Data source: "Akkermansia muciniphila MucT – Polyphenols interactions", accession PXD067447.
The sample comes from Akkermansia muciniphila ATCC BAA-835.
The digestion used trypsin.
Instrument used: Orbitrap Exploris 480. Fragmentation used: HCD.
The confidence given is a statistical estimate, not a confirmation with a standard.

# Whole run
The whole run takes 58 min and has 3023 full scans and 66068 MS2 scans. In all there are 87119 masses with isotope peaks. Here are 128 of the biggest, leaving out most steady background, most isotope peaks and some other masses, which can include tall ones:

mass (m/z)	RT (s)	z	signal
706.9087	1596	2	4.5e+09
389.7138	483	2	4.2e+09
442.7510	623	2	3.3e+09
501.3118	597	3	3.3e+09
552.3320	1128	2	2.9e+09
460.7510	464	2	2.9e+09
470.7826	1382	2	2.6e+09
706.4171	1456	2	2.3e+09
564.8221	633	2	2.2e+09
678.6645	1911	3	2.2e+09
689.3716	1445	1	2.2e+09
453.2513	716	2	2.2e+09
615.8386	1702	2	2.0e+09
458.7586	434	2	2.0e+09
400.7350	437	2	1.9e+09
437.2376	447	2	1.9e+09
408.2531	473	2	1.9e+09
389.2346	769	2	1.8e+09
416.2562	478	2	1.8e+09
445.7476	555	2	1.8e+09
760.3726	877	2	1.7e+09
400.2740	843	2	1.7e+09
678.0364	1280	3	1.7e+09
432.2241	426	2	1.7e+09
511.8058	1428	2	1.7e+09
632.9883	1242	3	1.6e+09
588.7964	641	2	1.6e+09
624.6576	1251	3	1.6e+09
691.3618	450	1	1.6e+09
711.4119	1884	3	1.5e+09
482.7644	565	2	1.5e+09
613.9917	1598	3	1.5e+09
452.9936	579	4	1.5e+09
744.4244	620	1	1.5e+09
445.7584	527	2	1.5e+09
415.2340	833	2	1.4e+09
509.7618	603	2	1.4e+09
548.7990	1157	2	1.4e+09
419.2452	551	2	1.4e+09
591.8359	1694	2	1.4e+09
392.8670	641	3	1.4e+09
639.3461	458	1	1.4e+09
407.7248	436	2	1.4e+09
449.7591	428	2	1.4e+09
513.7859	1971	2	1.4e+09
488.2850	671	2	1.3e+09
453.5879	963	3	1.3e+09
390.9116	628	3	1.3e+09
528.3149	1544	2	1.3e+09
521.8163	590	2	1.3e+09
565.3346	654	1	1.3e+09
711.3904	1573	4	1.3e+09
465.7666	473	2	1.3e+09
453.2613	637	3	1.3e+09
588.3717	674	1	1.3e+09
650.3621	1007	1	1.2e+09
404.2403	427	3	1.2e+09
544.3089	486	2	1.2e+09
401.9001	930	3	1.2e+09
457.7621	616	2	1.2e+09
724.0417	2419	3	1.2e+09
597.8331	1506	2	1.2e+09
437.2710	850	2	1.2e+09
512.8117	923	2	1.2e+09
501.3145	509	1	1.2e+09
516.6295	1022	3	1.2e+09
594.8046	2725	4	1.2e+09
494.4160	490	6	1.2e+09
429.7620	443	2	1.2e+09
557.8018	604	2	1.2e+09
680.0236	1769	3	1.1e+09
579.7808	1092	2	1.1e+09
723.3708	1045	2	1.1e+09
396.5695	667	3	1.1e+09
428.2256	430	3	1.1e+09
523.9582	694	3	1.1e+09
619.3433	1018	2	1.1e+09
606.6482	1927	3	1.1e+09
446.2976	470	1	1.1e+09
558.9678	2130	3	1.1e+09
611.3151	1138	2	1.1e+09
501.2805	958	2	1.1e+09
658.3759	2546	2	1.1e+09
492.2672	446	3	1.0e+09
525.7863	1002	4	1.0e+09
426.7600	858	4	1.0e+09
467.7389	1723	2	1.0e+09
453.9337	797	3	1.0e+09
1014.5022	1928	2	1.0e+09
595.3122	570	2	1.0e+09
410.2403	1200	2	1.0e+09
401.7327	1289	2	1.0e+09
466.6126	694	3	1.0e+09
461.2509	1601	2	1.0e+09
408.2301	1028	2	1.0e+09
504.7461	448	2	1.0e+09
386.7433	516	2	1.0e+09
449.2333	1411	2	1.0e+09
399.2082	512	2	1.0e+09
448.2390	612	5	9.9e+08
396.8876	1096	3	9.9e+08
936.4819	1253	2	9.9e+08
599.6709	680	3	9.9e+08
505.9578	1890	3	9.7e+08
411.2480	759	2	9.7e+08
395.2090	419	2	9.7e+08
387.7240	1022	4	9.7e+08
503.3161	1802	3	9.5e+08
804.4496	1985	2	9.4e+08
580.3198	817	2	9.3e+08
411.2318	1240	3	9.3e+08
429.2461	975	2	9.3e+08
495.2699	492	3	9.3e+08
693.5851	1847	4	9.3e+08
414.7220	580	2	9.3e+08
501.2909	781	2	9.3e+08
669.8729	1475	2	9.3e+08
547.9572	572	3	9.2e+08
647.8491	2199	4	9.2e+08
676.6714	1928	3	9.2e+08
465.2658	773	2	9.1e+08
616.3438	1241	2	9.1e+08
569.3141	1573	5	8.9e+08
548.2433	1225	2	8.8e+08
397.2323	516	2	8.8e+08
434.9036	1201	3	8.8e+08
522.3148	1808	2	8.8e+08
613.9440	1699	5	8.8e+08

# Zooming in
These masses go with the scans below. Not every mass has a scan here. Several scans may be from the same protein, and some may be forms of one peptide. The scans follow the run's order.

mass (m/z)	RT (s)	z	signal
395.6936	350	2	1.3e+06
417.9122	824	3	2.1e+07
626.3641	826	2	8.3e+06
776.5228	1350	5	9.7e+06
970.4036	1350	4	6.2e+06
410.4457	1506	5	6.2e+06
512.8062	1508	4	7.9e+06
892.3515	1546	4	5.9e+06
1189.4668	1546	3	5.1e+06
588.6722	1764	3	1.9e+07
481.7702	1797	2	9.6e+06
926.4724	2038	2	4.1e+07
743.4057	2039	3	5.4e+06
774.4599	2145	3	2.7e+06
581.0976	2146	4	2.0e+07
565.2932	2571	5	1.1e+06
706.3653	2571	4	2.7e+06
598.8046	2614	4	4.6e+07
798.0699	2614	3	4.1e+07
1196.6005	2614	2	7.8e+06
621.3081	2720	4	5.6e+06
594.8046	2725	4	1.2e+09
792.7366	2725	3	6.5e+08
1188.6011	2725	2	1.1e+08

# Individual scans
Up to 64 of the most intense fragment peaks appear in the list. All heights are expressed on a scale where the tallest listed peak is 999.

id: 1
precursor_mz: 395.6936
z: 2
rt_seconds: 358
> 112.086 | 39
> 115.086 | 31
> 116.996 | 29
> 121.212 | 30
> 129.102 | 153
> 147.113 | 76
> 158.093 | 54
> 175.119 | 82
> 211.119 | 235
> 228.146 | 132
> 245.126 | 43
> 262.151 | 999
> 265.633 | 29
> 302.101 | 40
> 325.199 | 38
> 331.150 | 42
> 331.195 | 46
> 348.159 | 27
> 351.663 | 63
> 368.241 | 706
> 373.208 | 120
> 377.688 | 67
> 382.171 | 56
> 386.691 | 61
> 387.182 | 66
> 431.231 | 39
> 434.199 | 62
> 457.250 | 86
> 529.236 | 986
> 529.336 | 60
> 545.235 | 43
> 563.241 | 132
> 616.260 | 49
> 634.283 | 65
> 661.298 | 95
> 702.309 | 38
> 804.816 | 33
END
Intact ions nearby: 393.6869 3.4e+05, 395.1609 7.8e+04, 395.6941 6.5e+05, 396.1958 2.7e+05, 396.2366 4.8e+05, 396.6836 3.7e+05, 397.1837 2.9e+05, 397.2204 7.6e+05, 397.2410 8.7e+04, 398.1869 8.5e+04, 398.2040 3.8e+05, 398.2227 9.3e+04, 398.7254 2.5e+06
Labelled peaks:
112.086 imm R-NH3
158.093 y1-NH3
175.119 y1
211.119 b2-NH3
228.146 b2
245.126 y2-NH3
262.151 y2
351.663 y6-NH3^2+
386.691 prec-H2O^2+
387.182 prec-NH3^2+
434.199 y4
529.236 b5
545.235 y5-H2O
563.241 y5
702.309 y6-NH3
Best candidate: AREGDSR
Confidence: 0.98
From: RNA polymerase, sigma-24 subunit, ECF subfamily (Amuc_0459, B2UNI5)

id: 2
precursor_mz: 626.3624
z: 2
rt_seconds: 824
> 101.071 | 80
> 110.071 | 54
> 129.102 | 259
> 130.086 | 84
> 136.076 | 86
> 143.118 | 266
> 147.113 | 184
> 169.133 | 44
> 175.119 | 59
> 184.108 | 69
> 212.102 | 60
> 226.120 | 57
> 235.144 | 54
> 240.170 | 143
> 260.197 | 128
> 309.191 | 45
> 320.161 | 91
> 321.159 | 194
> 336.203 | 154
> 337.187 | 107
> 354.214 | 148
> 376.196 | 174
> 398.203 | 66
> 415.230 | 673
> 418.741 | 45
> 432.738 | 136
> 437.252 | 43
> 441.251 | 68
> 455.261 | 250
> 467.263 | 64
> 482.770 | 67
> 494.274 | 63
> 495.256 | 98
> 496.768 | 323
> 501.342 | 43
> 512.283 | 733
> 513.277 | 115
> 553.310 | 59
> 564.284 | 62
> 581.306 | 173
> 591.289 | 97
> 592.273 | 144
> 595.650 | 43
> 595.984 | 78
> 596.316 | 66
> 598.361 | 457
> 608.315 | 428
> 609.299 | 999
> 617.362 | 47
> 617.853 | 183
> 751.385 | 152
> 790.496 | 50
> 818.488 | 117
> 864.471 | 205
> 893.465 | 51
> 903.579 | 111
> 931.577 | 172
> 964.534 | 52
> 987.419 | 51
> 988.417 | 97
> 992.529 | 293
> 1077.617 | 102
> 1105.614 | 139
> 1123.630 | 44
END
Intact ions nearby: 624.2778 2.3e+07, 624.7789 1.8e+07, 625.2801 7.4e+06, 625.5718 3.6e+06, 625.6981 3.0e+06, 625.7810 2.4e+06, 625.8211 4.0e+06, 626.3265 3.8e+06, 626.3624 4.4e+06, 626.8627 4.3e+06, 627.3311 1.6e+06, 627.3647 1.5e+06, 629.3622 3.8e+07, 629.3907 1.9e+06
Labelled peaks:
101.071 imm Q
110.071 imm H
129.102 y1-H2O
130.086 y1-NH3
147.113 y1
260.197 y2
376.196 b6^2+
432.738 b7^2+
496.768 b8^2+
501.342 y4
553.310 b9^2+
617.362 prec-H2O^2+
617.853 prec-NH3^2+
751.385 b6
864.471 b7
964.534 a8
992.529 b8
1077.617 a9
1105.614 b9
Best candidate: RTHLNELQLK
Confidence: 0.90
From: RNA polymerase, sigma-24 subunit, ECF subfamily (Amuc_0459, B2UNI5)

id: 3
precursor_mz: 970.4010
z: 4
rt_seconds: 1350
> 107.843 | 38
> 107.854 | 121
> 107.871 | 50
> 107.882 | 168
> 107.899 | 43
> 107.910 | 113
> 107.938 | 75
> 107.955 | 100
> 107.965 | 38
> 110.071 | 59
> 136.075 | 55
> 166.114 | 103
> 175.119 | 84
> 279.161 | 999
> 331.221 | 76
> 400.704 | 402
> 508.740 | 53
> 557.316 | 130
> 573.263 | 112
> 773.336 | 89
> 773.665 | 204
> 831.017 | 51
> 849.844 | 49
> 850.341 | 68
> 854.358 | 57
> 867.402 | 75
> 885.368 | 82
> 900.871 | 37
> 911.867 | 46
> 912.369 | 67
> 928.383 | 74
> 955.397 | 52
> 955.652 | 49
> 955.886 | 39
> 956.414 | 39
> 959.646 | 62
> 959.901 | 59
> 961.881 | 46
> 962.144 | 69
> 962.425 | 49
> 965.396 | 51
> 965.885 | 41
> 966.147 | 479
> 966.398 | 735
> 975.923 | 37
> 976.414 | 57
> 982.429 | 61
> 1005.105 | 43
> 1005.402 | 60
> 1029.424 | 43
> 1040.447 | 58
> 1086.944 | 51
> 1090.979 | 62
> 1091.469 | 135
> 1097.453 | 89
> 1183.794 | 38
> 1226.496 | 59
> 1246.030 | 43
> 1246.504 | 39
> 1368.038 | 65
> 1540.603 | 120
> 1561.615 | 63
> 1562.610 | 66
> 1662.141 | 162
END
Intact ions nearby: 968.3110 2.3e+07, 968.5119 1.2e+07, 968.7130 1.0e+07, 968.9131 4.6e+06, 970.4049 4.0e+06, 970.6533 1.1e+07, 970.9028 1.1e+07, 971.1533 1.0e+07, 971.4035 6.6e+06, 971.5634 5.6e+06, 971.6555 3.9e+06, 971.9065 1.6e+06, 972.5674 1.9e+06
Labelled peaks:
110.071 imm H
136.075 imm Y
166.114 y2^2+
175.119 y1
279.161 y4^2+
331.221 y2
400.704 y7^2+
508.740 y9^2+
557.316 y4
573.263 y10^2+
773.336 y20^3+
773.665 y20^3+ M+1
849.844 b14^2+
850.341 b14^2+ M+1
854.358 y15^2+
867.402 b7
911.867 y16^2+
912.369 y16^2+ M+1
955.886 b16-H2O^2+
965.396 b8-NH3
965.885 prec-H2O^4+
966.147 prec-NH3^4+
966.398 y25^3+
975.923 y17^2+
982.429 b8
1040.447 y18^2+
1090.979 y19^2+
1097.453 b9
1226.496 b10
1561.615 b13
1562.610 b13 M+1
Best candidate: RMTYSLDDDEYGDHTEKDMNMADETDGADPERR
Confidence: 0.99
From: RNA polymerase, sigma-24 subunit, ECF subfamily (Amuc_0459, B2UNI5)

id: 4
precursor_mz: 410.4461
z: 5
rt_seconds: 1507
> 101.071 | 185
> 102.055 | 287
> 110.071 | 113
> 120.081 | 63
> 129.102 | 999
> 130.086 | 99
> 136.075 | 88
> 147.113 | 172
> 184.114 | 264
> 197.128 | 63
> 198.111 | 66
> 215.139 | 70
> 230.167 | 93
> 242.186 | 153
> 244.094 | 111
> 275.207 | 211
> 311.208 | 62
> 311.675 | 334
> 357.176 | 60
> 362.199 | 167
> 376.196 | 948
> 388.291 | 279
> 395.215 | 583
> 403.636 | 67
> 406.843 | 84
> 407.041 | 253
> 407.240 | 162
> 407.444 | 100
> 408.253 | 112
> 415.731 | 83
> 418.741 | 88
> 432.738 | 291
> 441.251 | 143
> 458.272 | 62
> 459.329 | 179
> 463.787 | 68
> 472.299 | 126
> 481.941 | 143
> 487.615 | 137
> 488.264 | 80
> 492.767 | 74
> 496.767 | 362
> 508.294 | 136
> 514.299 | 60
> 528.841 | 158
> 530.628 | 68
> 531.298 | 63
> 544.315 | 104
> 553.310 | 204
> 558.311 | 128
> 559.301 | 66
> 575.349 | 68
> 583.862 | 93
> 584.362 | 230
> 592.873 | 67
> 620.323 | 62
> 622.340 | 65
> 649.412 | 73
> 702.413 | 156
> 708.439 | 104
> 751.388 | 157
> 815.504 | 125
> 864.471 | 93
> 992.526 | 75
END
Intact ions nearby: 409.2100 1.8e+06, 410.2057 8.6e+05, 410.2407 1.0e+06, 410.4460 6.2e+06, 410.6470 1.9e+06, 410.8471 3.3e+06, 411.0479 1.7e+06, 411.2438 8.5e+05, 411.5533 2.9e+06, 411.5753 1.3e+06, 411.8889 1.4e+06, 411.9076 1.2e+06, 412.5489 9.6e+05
Compared with scan 2, this peptide measures about 796.48 Da heavier. The peaks in common include that scan's b6, b6^2+, b7, b7^2+, b8, b8^2+, b9^2+ and y1.
Labelled peaks:
101.071 imm Q
102.055 imm E
110.071 imm H
129.102 y1-H2O
130.086 y1-NH3
147.113 y1
198.111 b3^2+
230.167 y4^2+
242.186 internal-LK
244.094 internal-NE
275.207 y2
311.675 b5^2+
357.176 internal-LNE
376.196 b6^2+
388.291 y3
395.215 b3
406.843 prec-H2O^5+
407.041 prec-NH3^5+
407.240 prec-NH3^5+ M+1
407.444 prec-NH3^5+ M+2
408.253 y7^2+
432.738 b7^2+
459.329 y4
463.787 y8-NH3^2+
472.299 y8^2+
487.615 b12^3+
496.767 b8^2+
508.294 b4
528.841 y9^2+
530.628 b13^3+
553.310 b9^2+
583.862 y10-H2O^2+
584.362 y10-NH3^2+
592.873 y10^2+
622.340 b5
649.412 y11^2+
702.413 y6
751.388 b6
815.504 y7
864.471 b7
992.526 b8
Best candidate: RTHLNELQLKINEALKK
Confidence: 0.99
From: RNA polymerase, sigma-24 subunit, ECF subfamily (Amuc_0459, B2UNI5)

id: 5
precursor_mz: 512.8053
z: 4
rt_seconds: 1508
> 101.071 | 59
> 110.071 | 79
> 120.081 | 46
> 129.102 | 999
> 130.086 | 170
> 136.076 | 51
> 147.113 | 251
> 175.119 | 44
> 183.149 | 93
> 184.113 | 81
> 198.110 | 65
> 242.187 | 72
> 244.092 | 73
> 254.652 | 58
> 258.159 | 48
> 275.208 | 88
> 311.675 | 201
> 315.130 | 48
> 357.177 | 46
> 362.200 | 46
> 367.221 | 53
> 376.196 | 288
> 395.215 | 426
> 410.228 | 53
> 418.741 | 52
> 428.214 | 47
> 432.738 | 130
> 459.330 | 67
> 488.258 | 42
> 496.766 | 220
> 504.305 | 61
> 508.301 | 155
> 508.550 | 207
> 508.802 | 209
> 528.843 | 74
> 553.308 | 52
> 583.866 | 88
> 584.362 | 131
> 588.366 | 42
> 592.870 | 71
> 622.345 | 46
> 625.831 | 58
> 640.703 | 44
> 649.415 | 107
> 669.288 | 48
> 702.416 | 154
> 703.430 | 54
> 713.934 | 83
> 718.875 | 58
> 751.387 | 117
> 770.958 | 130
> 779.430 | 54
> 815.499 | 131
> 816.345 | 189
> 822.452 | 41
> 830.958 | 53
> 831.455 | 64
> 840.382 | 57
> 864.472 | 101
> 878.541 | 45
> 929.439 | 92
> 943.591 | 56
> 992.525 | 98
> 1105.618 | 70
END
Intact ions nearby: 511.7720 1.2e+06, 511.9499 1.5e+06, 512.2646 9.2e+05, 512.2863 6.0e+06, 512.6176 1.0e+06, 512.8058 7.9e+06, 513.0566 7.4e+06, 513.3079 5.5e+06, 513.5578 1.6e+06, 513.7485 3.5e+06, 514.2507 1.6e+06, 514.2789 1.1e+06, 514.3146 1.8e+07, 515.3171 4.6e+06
Same neutral mass as scan 4, at another charge and at about the same time. Recurring here: that scan's y1, y2, y4, y6, y7, y9^2+, y10^2+ and y11^2+.
Labelled peaks:
101.071 imm Q
110.071 imm H
129.102 y1-H2O
130.086 y1-NH3
147.113 y1
198.110 b3^2+
242.187 internal-LK
244.092 internal-NE
254.652 b4^2+
258.159 b2
275.208 y2
311.675 b5^2+
315.130 internal-NEA
357.177 internal-LNE
367.221 a3
376.196 b6^2+
395.215 b3
428.214 internal-INEA
432.738 b7^2+
459.330 y4
488.258 b8-NH3^2+
496.766 b8^2+
508.301 b4
508.550 prec-NH3^4+
508.802 prec-NH3^4+ M+1
528.843 y9^2+
553.308 b9^2+
583.866 y10-H2O^2+
584.362 y10-NH3^2+
588.366 y5
592.870 y10^2+
622.345 b5
649.415 y11^2+
702.416 y6
713.934 y12^2+
751.387 b6
770.958 y13^2+
815.499 y7
822.452 b14-NH3^2+
830.958 b14^2+
831.455 b14^2+ M+1
864.472 b7
943.591 y8
992.525 b8
1105.618 b9
Best candidate: RTHLNELQLKINEALKK
Confidence: 0.99
From: RNA polymerase, sigma-24 subunit, ECF subfamily (Amuc_0459, B2UNI5)

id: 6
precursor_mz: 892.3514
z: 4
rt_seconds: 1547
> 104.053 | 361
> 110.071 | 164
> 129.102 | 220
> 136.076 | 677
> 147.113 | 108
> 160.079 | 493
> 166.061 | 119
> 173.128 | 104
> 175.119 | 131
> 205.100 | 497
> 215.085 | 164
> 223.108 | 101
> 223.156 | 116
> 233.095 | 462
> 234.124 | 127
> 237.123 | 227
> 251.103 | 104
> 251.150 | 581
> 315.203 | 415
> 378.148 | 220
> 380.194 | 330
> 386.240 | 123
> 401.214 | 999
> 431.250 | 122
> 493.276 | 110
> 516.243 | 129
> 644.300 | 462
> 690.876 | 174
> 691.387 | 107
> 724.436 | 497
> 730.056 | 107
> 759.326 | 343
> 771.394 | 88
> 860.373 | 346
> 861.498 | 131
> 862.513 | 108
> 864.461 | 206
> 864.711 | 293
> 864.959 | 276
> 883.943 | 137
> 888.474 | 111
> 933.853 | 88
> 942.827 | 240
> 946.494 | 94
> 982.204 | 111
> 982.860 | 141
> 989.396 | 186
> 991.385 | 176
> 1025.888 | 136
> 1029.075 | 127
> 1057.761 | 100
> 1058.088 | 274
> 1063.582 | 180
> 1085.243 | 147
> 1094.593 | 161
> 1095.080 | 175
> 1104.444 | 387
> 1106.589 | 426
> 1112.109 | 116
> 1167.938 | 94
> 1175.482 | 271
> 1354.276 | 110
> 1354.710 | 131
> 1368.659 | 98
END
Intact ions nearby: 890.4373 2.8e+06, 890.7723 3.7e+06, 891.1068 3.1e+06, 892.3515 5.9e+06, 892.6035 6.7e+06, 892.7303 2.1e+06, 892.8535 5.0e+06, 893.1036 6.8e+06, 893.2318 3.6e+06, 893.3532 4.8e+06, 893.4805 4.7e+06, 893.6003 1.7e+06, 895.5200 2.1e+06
Labelled peaks:
104.053 imm M
110.071 imm H
136.076 imm Y
175.119 y1
205.100 a2
215.085 b2-H2O
223.108 internal-YS-CO
233.095 b2
251.103 internal-YS
378.148 b3-H2O
401.214 y3
516.243 y4
644.300 y6
759.326 y7
860.373 y8
1104.444 y10
1112.109 y29^3+
1175.482 y11
Best candidate: MTYSLDDDEYGDHTEKDMNMADETDGADPER
Confidence: 0.90
From: RNA polymerase, sigma-24 subunit, ECF subfamily (Amuc_0459, B2UNI5)

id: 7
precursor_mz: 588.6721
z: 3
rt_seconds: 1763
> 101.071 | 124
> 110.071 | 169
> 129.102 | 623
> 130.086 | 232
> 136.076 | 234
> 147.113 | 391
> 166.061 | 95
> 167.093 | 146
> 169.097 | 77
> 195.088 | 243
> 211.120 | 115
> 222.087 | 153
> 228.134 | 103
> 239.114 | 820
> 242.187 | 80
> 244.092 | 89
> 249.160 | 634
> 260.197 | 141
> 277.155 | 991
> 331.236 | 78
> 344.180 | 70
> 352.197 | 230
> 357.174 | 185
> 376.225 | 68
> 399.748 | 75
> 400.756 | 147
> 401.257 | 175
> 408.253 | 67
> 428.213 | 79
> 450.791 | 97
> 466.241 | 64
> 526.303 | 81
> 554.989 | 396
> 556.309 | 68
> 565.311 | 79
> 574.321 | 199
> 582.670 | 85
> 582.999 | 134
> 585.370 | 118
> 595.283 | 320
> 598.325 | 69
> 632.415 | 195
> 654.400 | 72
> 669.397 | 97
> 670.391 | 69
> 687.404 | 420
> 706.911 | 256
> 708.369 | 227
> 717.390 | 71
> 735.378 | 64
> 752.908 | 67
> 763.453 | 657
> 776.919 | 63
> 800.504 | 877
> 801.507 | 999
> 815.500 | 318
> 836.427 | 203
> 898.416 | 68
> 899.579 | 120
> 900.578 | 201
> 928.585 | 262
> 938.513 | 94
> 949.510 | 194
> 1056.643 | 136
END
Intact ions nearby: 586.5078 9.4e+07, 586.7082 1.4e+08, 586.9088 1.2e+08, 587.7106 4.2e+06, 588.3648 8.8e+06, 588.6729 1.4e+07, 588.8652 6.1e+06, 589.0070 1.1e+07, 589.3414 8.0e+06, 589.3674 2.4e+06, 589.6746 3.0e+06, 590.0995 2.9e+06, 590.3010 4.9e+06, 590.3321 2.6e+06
Labelled peaks:
101.071 imm Q
110.071 imm H
129.102 y1-H2O
130.086 y1-NH3
147.113 y1
211.120 a2
228.134 internal-LN
239.114 b2
242.187 y2-H2O
244.092 internal-NE
260.197 y2
331.236 y3
352.197 b3
408.253 y7^2+
428.213 internal-INEA
466.241 b4
554.989 y14^3+
556.309 y5-H2O
574.321 y5
582.670 prec-H2O^3+
582.999 prec-NH3^3+
585.370 y10^2+
595.283 b5
669.397 y6-H2O
687.404 y6
706.911 y12^2+
708.369 b6
717.390 b12^2+
752.908 b13^2+
763.453 y13^2+
815.500 y7
836.427 b7
928.585 y8
949.510 b8
1056.643 y9
Best candidate: THLNELQLKINEALK
Confidence: 0.99
From: RNA polymerase, sigma-24 subunit, ECF subfamily (Amuc_0459, B2UNI5)
Probable second peptide in the scan: LYVPAPFLKK/2 at m/z 588.36, with b2 277.155, b3 376.225, y5 632.415, y7 800.504, y8 899.579

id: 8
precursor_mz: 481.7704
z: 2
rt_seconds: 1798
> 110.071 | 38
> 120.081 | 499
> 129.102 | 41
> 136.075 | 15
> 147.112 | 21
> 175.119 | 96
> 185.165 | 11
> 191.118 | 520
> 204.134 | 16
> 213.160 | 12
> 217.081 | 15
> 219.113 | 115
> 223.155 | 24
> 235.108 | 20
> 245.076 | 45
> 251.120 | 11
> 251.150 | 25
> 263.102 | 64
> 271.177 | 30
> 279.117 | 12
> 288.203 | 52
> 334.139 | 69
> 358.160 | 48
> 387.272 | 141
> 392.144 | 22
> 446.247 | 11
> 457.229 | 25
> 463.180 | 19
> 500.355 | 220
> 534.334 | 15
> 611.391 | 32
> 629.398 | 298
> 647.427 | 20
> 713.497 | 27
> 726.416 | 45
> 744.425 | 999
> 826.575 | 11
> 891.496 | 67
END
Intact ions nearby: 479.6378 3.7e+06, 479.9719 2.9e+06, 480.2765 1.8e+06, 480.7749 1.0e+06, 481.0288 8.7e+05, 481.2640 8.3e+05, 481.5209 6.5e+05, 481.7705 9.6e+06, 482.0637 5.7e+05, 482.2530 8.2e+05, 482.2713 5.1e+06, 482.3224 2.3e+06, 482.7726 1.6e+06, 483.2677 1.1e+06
Labelled peaks:
120.081 imm F
175.119 y1
185.165 internal-LV-CO
191.118 a2
213.160 internal-LV
217.081 internal-DE-CO
219.113 b2
235.108 internal-FD-CO
245.076 internal-DE
263.102 internal-FD
271.177 y2-NH3
288.203 y2
334.139 b3
358.160 internal-DEL
387.272 y3
392.144 internal-FDE
446.247 y7^2+
457.229 internal-DELV
463.180 b4
500.355 y4
611.391 y5-H2O
629.398 y5
726.416 y6-H2O
744.425 y6
891.496 y7
Best candidate: AFDELVIR
Confidence: 0.99
From: RNA polymerase, sigma-24 subunit, ECF subfamily (Amuc_0459, B2UNI5)

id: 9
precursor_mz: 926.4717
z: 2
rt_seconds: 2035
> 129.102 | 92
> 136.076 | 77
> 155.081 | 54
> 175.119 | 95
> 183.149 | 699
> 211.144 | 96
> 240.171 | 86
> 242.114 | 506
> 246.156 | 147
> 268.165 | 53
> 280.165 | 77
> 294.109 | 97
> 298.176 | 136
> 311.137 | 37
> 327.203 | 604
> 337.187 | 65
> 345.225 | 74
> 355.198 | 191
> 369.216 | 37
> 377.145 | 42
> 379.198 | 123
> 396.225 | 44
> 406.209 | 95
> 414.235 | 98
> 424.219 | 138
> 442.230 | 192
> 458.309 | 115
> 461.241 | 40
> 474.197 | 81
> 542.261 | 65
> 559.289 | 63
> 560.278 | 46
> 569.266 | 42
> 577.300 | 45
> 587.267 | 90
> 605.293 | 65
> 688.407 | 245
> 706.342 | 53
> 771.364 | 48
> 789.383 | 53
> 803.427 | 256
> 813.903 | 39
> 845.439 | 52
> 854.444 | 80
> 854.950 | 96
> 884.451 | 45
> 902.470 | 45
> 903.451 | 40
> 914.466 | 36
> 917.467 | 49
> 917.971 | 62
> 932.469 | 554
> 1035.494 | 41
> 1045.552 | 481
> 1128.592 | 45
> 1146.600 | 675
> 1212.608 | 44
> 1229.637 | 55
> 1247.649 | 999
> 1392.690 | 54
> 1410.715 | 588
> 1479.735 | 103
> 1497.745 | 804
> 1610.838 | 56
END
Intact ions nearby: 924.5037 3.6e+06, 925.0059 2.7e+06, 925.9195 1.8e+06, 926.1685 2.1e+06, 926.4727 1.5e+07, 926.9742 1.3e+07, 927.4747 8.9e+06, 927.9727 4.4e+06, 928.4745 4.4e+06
Labelled peaks:
136.076 imm Y
155.081 internal-GP
175.119 y1
183.149 internal-PI-CO
211.144 internal-PI
242.114 b3
246.156 y2
268.165 internal-GPI
280.165 internal-PIS-H2O
298.176 internal-PIS
327.203 a4
337.187 b4-H2O
345.225 y3
355.198 b4
414.235 a5
424.219 b5-H2O
442.230 b5
458.309 y4
461.241 internal-PISY
577.300 a6
605.293 b6
706.342 b7
789.383 b8-H2O
803.427 y7
845.439 y15-H2O^2+
854.444 y15^2+
854.950 y15^2+ M+1
902.470 b9-H2O
914.466 y8-H2O
917.467 prec-H2O^2+
917.971 prec-H2O^2+ M+1
932.469 y8
1045.552 y9
1128.592 y10-H2O
1146.600 y10
1229.637 y11-H2O
1247.649 y11
1392.690 y12-H2O
1410.715 y12
1479.735 y13-H2O
1497.745 y13
1610.838 y14
Best candidate: SGPISYTTLEDTELVAR
Confidence: 0.99
From: RNA polymerase, sigma-24 subunit, ECF subfamily (Amuc_0459, B2UNI5)

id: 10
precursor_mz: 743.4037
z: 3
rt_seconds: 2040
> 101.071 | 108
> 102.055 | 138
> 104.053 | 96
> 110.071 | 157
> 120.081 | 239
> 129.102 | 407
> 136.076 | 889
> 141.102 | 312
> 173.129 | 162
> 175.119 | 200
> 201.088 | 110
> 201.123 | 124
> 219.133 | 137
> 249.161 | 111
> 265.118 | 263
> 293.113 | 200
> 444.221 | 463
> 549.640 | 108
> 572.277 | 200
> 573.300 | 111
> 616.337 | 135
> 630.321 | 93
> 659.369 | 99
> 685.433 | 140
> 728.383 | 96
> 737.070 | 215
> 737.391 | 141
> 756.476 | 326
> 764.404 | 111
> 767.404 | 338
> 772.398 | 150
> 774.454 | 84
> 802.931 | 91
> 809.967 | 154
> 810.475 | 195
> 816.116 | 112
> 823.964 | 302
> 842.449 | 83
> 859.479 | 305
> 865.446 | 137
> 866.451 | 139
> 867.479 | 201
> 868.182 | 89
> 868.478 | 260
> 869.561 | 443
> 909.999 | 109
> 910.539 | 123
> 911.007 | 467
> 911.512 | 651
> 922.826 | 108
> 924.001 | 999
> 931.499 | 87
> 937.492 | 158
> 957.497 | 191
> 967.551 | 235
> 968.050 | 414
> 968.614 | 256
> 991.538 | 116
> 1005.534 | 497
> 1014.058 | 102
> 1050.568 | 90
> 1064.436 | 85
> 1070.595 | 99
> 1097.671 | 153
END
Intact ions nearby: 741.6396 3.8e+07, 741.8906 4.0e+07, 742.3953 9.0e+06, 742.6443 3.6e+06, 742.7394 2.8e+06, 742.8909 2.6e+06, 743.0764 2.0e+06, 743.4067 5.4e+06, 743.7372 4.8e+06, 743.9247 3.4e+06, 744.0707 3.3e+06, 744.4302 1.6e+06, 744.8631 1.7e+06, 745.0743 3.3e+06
Labelled peaks:
101.071 imm Q
102.055 imm E
110.071 imm H
136.076 imm Y
201.123 y2-H2O
219.133 y2
728.383 b6
737.391 prec-H2O^3+
823.964 b14^2+
859.479 b15^2+
865.446 b7
866.451 b7 M+1
924.001 b16^2+
1005.534 b17^2+
Best candidate: SRLHYAHKELQGLLAEYLS
Confidence: 0.90
From: RNA polymerase, sigma-24 subunit, ECF subfamily (Amuc_0459, B2UNI5)
Probable second peptide in the scan: FGGQEVIAGNIIIR/2 at m/z 743.92, with y1 175.119, y6 685.433, y7 756.476, y8 869.561, y10 1097.671

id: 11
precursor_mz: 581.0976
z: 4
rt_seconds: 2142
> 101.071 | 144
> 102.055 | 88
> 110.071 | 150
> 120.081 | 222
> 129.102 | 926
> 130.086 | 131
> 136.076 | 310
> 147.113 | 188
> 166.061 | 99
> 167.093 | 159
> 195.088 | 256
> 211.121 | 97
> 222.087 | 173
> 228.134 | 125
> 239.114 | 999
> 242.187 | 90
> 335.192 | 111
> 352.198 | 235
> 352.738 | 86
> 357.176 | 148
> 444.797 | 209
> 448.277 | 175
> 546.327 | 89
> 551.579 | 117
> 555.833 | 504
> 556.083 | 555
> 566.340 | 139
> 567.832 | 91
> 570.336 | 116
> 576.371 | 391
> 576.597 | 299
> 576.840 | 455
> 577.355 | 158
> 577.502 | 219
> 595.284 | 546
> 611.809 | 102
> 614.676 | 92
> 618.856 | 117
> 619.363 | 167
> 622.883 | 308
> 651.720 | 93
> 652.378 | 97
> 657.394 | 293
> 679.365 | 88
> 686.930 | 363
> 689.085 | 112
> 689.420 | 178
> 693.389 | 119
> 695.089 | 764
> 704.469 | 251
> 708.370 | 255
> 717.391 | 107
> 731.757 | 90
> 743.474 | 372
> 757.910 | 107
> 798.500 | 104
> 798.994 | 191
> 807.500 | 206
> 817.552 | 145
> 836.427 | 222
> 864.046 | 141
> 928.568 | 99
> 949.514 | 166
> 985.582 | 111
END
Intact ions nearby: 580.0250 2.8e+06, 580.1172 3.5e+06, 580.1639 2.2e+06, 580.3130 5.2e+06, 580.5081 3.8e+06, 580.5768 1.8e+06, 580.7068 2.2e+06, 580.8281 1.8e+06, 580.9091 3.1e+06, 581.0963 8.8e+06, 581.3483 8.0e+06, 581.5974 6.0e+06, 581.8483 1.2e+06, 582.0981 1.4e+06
Relative to scan 7, the neutral mass is about 557.37 Da heavier. The peaks in common include scan 7's b2, b3, b5, b6, b7, b8, b12^2+ and y1. Moved by the same mass, divided by the ion's charge: scan 7's y2 to 817.552 (y7 here), y7^2+ to 686.930 (y12^2+ here), y10^2+ to 864.046 (y15^2+ here), y12^2+ to 985.582 (y17^2+ here).
Labelled peaks:
101.071 imm Q
102.055 imm E
110.071 imm H
129.102 y1-H2O
130.086 y1-NH3
147.113 y1
211.121 a2
228.134 internal-LN
239.114 b2
242.187 internal-LK
335.192 y3
352.198 b3
352.738 y6^2+
357.176 internal-LNE
444.797 y8^2+
448.277 y4
555.833 y19^4+
556.083 y19^4+ M+1
566.340 y10^2+
576.371 y5
576.597 prec-H2O^4+
576.840 prec-NH3^4+
595.284 b5
622.883 y11^2+
657.394 y17^3+
686.930 y12^2+
695.089 y18^3+
704.469 y6
708.370 b6
717.391 b12^2+
743.474 y13^2+
798.500 y14-H2O^2+
798.994 y14-NH3^2+
807.500 y14^2+
817.552 y7
836.427 b7
864.046 y15^2+
928.568 y16^2+
949.514 b8
985.582 y17^2+
Best candidate: THLNELQLKINEALKKLSTK
Confidence: 0.99
From: RNA polymerase, sigma-24 subunit, ECF subfamily (Amuc_0459, B2UNI5)

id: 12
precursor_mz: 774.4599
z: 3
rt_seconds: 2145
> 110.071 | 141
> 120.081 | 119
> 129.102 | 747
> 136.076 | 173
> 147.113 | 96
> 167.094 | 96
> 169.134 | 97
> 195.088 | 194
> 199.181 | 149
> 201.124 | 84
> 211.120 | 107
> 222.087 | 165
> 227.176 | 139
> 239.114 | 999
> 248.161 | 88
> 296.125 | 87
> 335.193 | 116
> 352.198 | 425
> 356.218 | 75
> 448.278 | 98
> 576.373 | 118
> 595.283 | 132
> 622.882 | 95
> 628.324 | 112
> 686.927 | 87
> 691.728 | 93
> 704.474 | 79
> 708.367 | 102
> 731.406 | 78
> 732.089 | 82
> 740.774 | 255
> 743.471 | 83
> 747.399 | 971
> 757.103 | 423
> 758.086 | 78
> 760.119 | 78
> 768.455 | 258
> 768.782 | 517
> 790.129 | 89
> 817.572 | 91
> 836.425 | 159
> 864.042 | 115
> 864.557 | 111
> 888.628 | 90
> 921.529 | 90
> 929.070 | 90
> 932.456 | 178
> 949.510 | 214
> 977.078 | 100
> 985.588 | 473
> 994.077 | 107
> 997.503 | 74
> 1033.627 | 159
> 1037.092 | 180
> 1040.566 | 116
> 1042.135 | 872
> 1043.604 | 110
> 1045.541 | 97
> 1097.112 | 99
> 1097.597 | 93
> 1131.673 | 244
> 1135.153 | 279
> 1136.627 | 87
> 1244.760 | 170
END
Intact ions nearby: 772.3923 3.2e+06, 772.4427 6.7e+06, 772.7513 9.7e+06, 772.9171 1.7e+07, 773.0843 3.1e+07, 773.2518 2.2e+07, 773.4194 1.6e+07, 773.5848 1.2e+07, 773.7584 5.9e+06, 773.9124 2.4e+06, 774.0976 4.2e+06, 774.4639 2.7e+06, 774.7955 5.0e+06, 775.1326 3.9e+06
The same neutral mass as scan 11, in a different charge state and at about the same time. The peaks in common include scan 11's y4, y5, y6, y11^2+, y12^2+, y13^2+, y15^2+ and y17^2+.
Labelled peaks:
110.071 imm H
129.102 y1-H2O
147.113 y1
201.124 internal-LS
211.120 a2
239.114 b2
248.161 y2
335.193 y3
352.198 b3
448.278 y4
576.373 y5
595.283 b5
622.882 y11^2+
686.927 y12^2+
704.474 y6
708.367 b6
740.774 y19^3+
743.471 y13^2+
768.455 prec-H2O^3+
768.782 prec-NH3^3+
836.425 b7
864.042 y15^2+
949.510 b8
977.078 y17-NH3^2+
985.588 y17^2+
1042.135 y18^2+
1131.673 y10
1244.760 y11
Best candidate: THLNELQLKINEALKKLSTK
Confidence: 0.99
From: RNA polymerase, sigma-24 subunit, ECF subfamily (Amuc_0459, B2UNI5)

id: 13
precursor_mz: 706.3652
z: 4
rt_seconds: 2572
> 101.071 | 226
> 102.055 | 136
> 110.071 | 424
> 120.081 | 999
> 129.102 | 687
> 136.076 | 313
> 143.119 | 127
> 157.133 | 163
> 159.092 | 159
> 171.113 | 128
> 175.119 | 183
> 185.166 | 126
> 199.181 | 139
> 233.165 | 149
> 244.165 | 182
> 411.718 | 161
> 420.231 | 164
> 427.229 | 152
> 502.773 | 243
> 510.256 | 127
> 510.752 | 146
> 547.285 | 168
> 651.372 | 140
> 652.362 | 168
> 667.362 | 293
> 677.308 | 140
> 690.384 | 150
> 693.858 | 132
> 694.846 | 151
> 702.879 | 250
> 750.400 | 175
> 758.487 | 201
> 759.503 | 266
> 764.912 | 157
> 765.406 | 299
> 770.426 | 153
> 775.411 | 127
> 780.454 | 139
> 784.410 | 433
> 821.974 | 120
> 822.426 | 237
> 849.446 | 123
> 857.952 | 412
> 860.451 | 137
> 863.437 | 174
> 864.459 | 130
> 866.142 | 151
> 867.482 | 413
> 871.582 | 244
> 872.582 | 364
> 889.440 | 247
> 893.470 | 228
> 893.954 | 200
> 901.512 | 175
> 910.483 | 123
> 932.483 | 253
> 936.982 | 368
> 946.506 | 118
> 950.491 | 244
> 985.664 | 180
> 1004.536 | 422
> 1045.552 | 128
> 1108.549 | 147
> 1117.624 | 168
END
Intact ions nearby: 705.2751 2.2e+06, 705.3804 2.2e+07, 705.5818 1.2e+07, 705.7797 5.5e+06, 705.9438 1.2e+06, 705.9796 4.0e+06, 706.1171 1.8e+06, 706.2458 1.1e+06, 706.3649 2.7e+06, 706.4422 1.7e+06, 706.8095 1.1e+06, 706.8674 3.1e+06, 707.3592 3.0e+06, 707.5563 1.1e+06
Labelled peaks:
101.071 imm Q
110.071 imm H
120.081 imm F
136.076 imm Y
143.119 internal-AV-CO
157.133 a2
159.092 imm W
171.113 internal-AV
175.119 y1
411.718 b7^2+
502.773 y9^2+
510.256 b9-H2O^2+
510.752 b9-NH3^2+
651.372 b5
652.362 y11^2+
667.362 y6
702.879 y12^2+
765.406 b6
775.411 y13-H2O^2+
780.454 y7
784.410 y13^2+
822.426 b7
849.446 y14-NH3^2+
857.952 y14^2+
867.482 y8
893.470 y15^2+
932.483 b8-H2O
936.982 y16^2+
950.491 b8
1004.536 y9
1108.549 b10
1117.624 y10
Best candidate: ALRYFNGQSAFYTWLHSIAVNHAR
Confidence: 0.99
From: RNA polymerase, sigma-24 subunit, ECF subfamily (Amuc_0459, B2UNI5)

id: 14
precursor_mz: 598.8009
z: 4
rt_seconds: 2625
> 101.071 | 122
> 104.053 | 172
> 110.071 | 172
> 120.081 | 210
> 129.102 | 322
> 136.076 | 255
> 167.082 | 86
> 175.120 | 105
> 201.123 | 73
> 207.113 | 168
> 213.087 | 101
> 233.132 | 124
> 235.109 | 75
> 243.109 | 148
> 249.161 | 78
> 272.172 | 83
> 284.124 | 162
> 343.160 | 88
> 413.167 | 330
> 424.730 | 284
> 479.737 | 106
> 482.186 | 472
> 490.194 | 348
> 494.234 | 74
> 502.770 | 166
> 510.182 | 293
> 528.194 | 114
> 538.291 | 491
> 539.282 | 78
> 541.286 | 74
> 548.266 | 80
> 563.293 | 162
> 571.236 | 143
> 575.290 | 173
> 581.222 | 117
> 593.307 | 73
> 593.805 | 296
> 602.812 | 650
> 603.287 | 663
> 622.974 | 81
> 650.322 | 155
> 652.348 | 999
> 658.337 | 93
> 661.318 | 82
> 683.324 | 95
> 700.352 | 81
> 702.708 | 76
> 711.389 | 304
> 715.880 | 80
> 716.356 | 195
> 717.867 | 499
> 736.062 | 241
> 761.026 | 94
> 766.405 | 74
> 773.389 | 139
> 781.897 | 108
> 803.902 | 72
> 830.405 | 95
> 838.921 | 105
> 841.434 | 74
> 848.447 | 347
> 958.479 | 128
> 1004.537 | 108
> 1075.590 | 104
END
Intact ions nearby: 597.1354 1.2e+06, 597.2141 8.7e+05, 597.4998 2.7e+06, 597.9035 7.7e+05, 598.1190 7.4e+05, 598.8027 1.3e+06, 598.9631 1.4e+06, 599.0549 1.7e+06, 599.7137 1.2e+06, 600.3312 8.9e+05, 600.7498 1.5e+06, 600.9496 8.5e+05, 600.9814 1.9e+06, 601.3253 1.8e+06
Labelled peaks:
101.071 imm Q
104.053 imm M
110.071 imm H
175.120 y1
233.132 a2
243.109 internal-NQ
343.160 internal-IND
424.730 y7^2+
490.194 b4
502.770 y9^2+
538.291 y10^2+
539.282 b5-CH4SO
541.286 y4
575.290 a5
593.805 y11-H2O^2+
602.812 y11^2+
603.287 b5
652.348 y12^2+
711.389 y6
716.356 b6
717.867 y13^2+
766.405 b7-CH4SO
773.389 y14-NH3^2+
781.897 y14^2+
830.405 b7
838.921 y15^2+
848.447 y7
958.479 b8
1004.537 y9
1075.590 y10
Best candidate: M(ox)INDLINQMVEAGVHLGHQTR
Confidence: 0.99
From: Small ribosomal subunit protein uS2 (rpsB, B2UPX6)

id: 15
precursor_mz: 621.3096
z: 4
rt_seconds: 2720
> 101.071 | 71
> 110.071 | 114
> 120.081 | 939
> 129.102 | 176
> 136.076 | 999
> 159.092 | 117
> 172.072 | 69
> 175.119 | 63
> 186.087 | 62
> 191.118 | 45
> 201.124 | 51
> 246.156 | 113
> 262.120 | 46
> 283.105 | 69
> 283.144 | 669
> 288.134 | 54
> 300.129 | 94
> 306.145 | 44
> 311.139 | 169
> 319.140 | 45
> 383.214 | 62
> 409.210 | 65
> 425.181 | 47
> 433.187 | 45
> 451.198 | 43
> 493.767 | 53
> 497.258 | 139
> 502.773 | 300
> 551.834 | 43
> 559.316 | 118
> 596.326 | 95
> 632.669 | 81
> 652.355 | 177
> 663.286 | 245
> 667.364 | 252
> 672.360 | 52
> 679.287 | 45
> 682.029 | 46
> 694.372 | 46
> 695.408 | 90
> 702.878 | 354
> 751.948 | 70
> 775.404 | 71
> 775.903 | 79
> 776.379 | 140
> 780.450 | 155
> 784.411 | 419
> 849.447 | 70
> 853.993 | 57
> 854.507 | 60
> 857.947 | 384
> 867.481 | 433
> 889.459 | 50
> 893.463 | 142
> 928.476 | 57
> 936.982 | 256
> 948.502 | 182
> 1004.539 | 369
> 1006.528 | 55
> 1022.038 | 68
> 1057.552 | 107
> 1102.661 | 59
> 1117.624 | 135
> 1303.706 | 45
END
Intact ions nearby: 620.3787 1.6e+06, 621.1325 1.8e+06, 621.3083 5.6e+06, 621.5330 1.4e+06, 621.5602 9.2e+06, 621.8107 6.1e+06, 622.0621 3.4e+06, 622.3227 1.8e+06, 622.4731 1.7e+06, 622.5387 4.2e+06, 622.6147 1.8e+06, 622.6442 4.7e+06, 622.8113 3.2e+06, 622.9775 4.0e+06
Relative to scan 13, this peptide measures about 340.22 Da lighter. Shared peaks include scan 13's y9^2+, y10, y11^2+, y12^2+, y13^2+, y14^2+, y15^2+ and y16^2+. Moved by the same mass: scan 13's b6 to 425.181 (b3 here).
Labelled peaks:
101.071 imm Q
110.071 imm H
120.081 imm F
136.076 imm Y
159.092 imm W
172.072 internal-NG
175.119 y1
186.087 internal-GQ
201.124 internal-SI
246.156 y2
262.120 internal-FN
283.144 a2
288.134 internal-TW
300.129 internal-NGQ
306.145 internal-SAF
311.139 b2
319.140 internal-FNG
383.214 y3
425.181 b3
433.187 internal-YTW-H2O
451.198 internal-YTW
493.767 y9-H2O^2+
497.258 y4
502.773 y9^2+
559.316 y10^2+
596.326 y5
652.355 y11^2+
667.364 y6
679.287 b6-H2O
694.372 y12-NH3^2+
702.878 y12^2+
775.404 y13-H2O^2+
775.903 y13-NH3^2+
780.450 y7
784.411 y13^2+
857.947 y14^2+
867.481 y8
893.463 y15^2+
936.982 y16^2+
1004.539 y9
1117.624 y10
1303.706 y11
Best candidate: YFNGQSAFYTWLHSIAVNHAR
Confidence: 0.99
From: RNA polymerase, sigma-24 subunit, ECF subfamily (Amuc_0459, B2UNI5)

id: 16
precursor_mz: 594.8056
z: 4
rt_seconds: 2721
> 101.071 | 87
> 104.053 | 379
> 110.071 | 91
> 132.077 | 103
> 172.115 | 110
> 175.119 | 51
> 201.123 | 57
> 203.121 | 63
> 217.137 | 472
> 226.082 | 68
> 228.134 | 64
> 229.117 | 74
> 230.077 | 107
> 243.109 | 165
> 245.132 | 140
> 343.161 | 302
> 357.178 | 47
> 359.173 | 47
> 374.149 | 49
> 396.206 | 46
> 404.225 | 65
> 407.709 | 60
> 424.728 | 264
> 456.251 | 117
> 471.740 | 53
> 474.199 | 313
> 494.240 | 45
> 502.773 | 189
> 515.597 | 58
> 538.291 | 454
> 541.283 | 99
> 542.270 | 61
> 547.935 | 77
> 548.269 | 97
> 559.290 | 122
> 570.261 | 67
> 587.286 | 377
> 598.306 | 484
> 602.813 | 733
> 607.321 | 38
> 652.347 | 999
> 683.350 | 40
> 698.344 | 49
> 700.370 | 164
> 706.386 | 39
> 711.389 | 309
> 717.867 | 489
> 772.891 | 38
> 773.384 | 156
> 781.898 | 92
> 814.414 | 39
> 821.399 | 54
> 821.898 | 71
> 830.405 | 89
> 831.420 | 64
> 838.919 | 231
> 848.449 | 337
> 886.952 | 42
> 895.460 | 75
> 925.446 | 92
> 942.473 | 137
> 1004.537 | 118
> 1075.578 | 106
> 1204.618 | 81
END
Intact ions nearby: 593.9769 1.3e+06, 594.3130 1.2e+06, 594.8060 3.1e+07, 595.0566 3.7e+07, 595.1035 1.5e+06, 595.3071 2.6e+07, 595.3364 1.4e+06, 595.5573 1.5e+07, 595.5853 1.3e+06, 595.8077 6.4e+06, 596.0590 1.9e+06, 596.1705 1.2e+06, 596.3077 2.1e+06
Against scan 14, this peptide measures about 15.98 Da lighter. The peaks in common include scan 14's y9^2+, y10, y10^2+, y11^2+, y12^2+, y13^2+, y14^2+ and y15^2+. Shifted by that mass: scan 14's b6 to 700.370, b7 to 814.414.
Labelled peaks:
101.071 imm Q
104.053 imm M
110.071 imm H
175.119 y1
201.123 internal-DL-CO
217.137 a2
228.134 internal-IN
229.117 internal-DL
230.077 internal-ND
243.109 internal-NQ
245.132 b2
343.161 internal-IND
357.178 internal-VEAG
359.173 b3
374.149 internal-NQM
404.225 y3
424.728 y7^2+
474.199 b4
502.773 y9^2+
538.291 y10^2+
541.283 y4
559.290 a5
570.261 b5-NH3
587.286 b5
598.306 y5
602.813 y11^2+
652.347 y12^2+
683.350 b6-NH3
700.370 b6
711.389 y6
717.867 y13^2+
772.891 y14-H2O^2+
773.384 y14-NH3^2+
781.898 y14^2+
814.414 b7
830.405 y15-NH3^2+
831.420 y7-NH3
838.919 y15^2+
848.449 y7
886.952 y16-NH3^2+
895.460 y16^2+
925.446 b8-NH3
942.473 b8
1004.537 y9
1075.578 y10
1204.618 y11
Best candidate: MINDLINQMVEAGVHLGHQTR
Confidence: 0.99
From: Small ribosomal subunit protein uS2 (rpsB, B2UPX6)

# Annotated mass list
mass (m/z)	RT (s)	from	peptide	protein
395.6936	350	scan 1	AREGDSR	RNA polymerase, sigma-24 subunit, ECF subfamily (B2UNI5)
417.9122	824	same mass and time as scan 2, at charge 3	RTHLNELQLK	RNA polymerase, sigma-24 subunit, ECF subfamily (B2UNI5)
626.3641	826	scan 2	RTHLNELQLK	RNA polymerase, sigma-24 subunit, ECF subfamily (B2UNI5)
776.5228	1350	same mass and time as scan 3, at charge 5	RMTYSLDDDEYGDHTEKDMNMADETDGADPERR	RNA polymerase, sigma-24 subunit, ECF subfamily (B2UNI5)
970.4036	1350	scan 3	RMTYSLDDDEYGDHTEKDMNMADETDGADPERR	RNA polymerase, sigma-24 subunit, ECF subfamily (B2UNI5)
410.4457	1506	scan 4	RTHLNELQLKINEALKK	RNA polymerase, sigma-24 subunit, ECF subfamily (B2UNI5)
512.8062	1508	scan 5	RTHLNELQLKINEALKK	RNA polymerase, sigma-24 subunit, ECF subfamily (B2UNI5)
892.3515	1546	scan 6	MTYSLDDDEYGDHTEKDMNMADETDGADPER	RNA polymerase, sigma-24 subunit, ECF subfamily (B2UNI5)
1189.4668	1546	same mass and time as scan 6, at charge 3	MTYSLDDDEYGDHTEKDMNMADETDGADPER	RNA polymerase, sigma-24 subunit, ECF subfamily (B2UNI5)
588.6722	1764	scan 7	THLNELQLKINEALK	RNA polymerase, sigma-24 subunit, ECF subfamily (B2UNI5)
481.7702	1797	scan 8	AFDELVIR	RNA polymerase, sigma-24 subunit, ECF subfamily (B2UNI5)
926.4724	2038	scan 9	SGPISYTTLEDTELVAR	RNA polymerase, sigma-24 subunit, ECF subfamily (B2UNI5)
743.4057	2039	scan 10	SRLHYAHKELQGLLAEYLS	RNA polymerase, sigma-24 subunit, ECF subfamily (B2UNI5)
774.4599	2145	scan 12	THLNELQLKINEALKKLSTK	RNA polymerase, sigma-24 subunit, ECF subfamily (B2UNI5)
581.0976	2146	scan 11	THLNELQLKINEALKKLSTK	RNA polymerase, sigma-24 subunit, ECF subfamily (B2UNI5)
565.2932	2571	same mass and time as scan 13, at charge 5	ALRYFNGQSAFYTWLHSIAVNHAR	RNA polymerase, sigma-24 subunit, ECF subfamily (B2UNI5)
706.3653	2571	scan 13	ALRYFNGQSAFYTWLHSIAVNHAR	RNA polymerase, sigma-24 subunit, ECF subfamily (B2UNI5)
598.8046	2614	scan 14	M(ox)INDLINQMVEAGVHLGHQTR	rpsB
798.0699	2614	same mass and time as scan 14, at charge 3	M(ox)INDLINQMVEAGVHLGHQTR	rpsB
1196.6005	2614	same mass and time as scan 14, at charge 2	M(ox)INDLINQMVEAGVHLGHQTR	rpsB
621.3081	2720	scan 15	YFNGQSAFYTWLHSIAVNHAR	RNA polymerase, sigma-24 subunit, ECF subfamily (B2UNI5)
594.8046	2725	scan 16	MINDLINQMVEAGVHLGHQTR	rpsB
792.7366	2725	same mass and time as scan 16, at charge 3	MINDLINQMVEAGVHLGHQTR	rpsB
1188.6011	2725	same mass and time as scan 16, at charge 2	MINDLINQMVEAGVHLGHQTR	rpsB

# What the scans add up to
- Scans 1, 2, 3, 4, 5, 6, 7, 8, 9, 10, 11, 12, 13 and 15: 12 peptides of RNA polymerase, sigma-24 subunit, ECF subfamily (Amuc_0459, B2UNI5). These scans cover residues 2-33, 66-89, 98-150 and 181-199 of its 199 residues.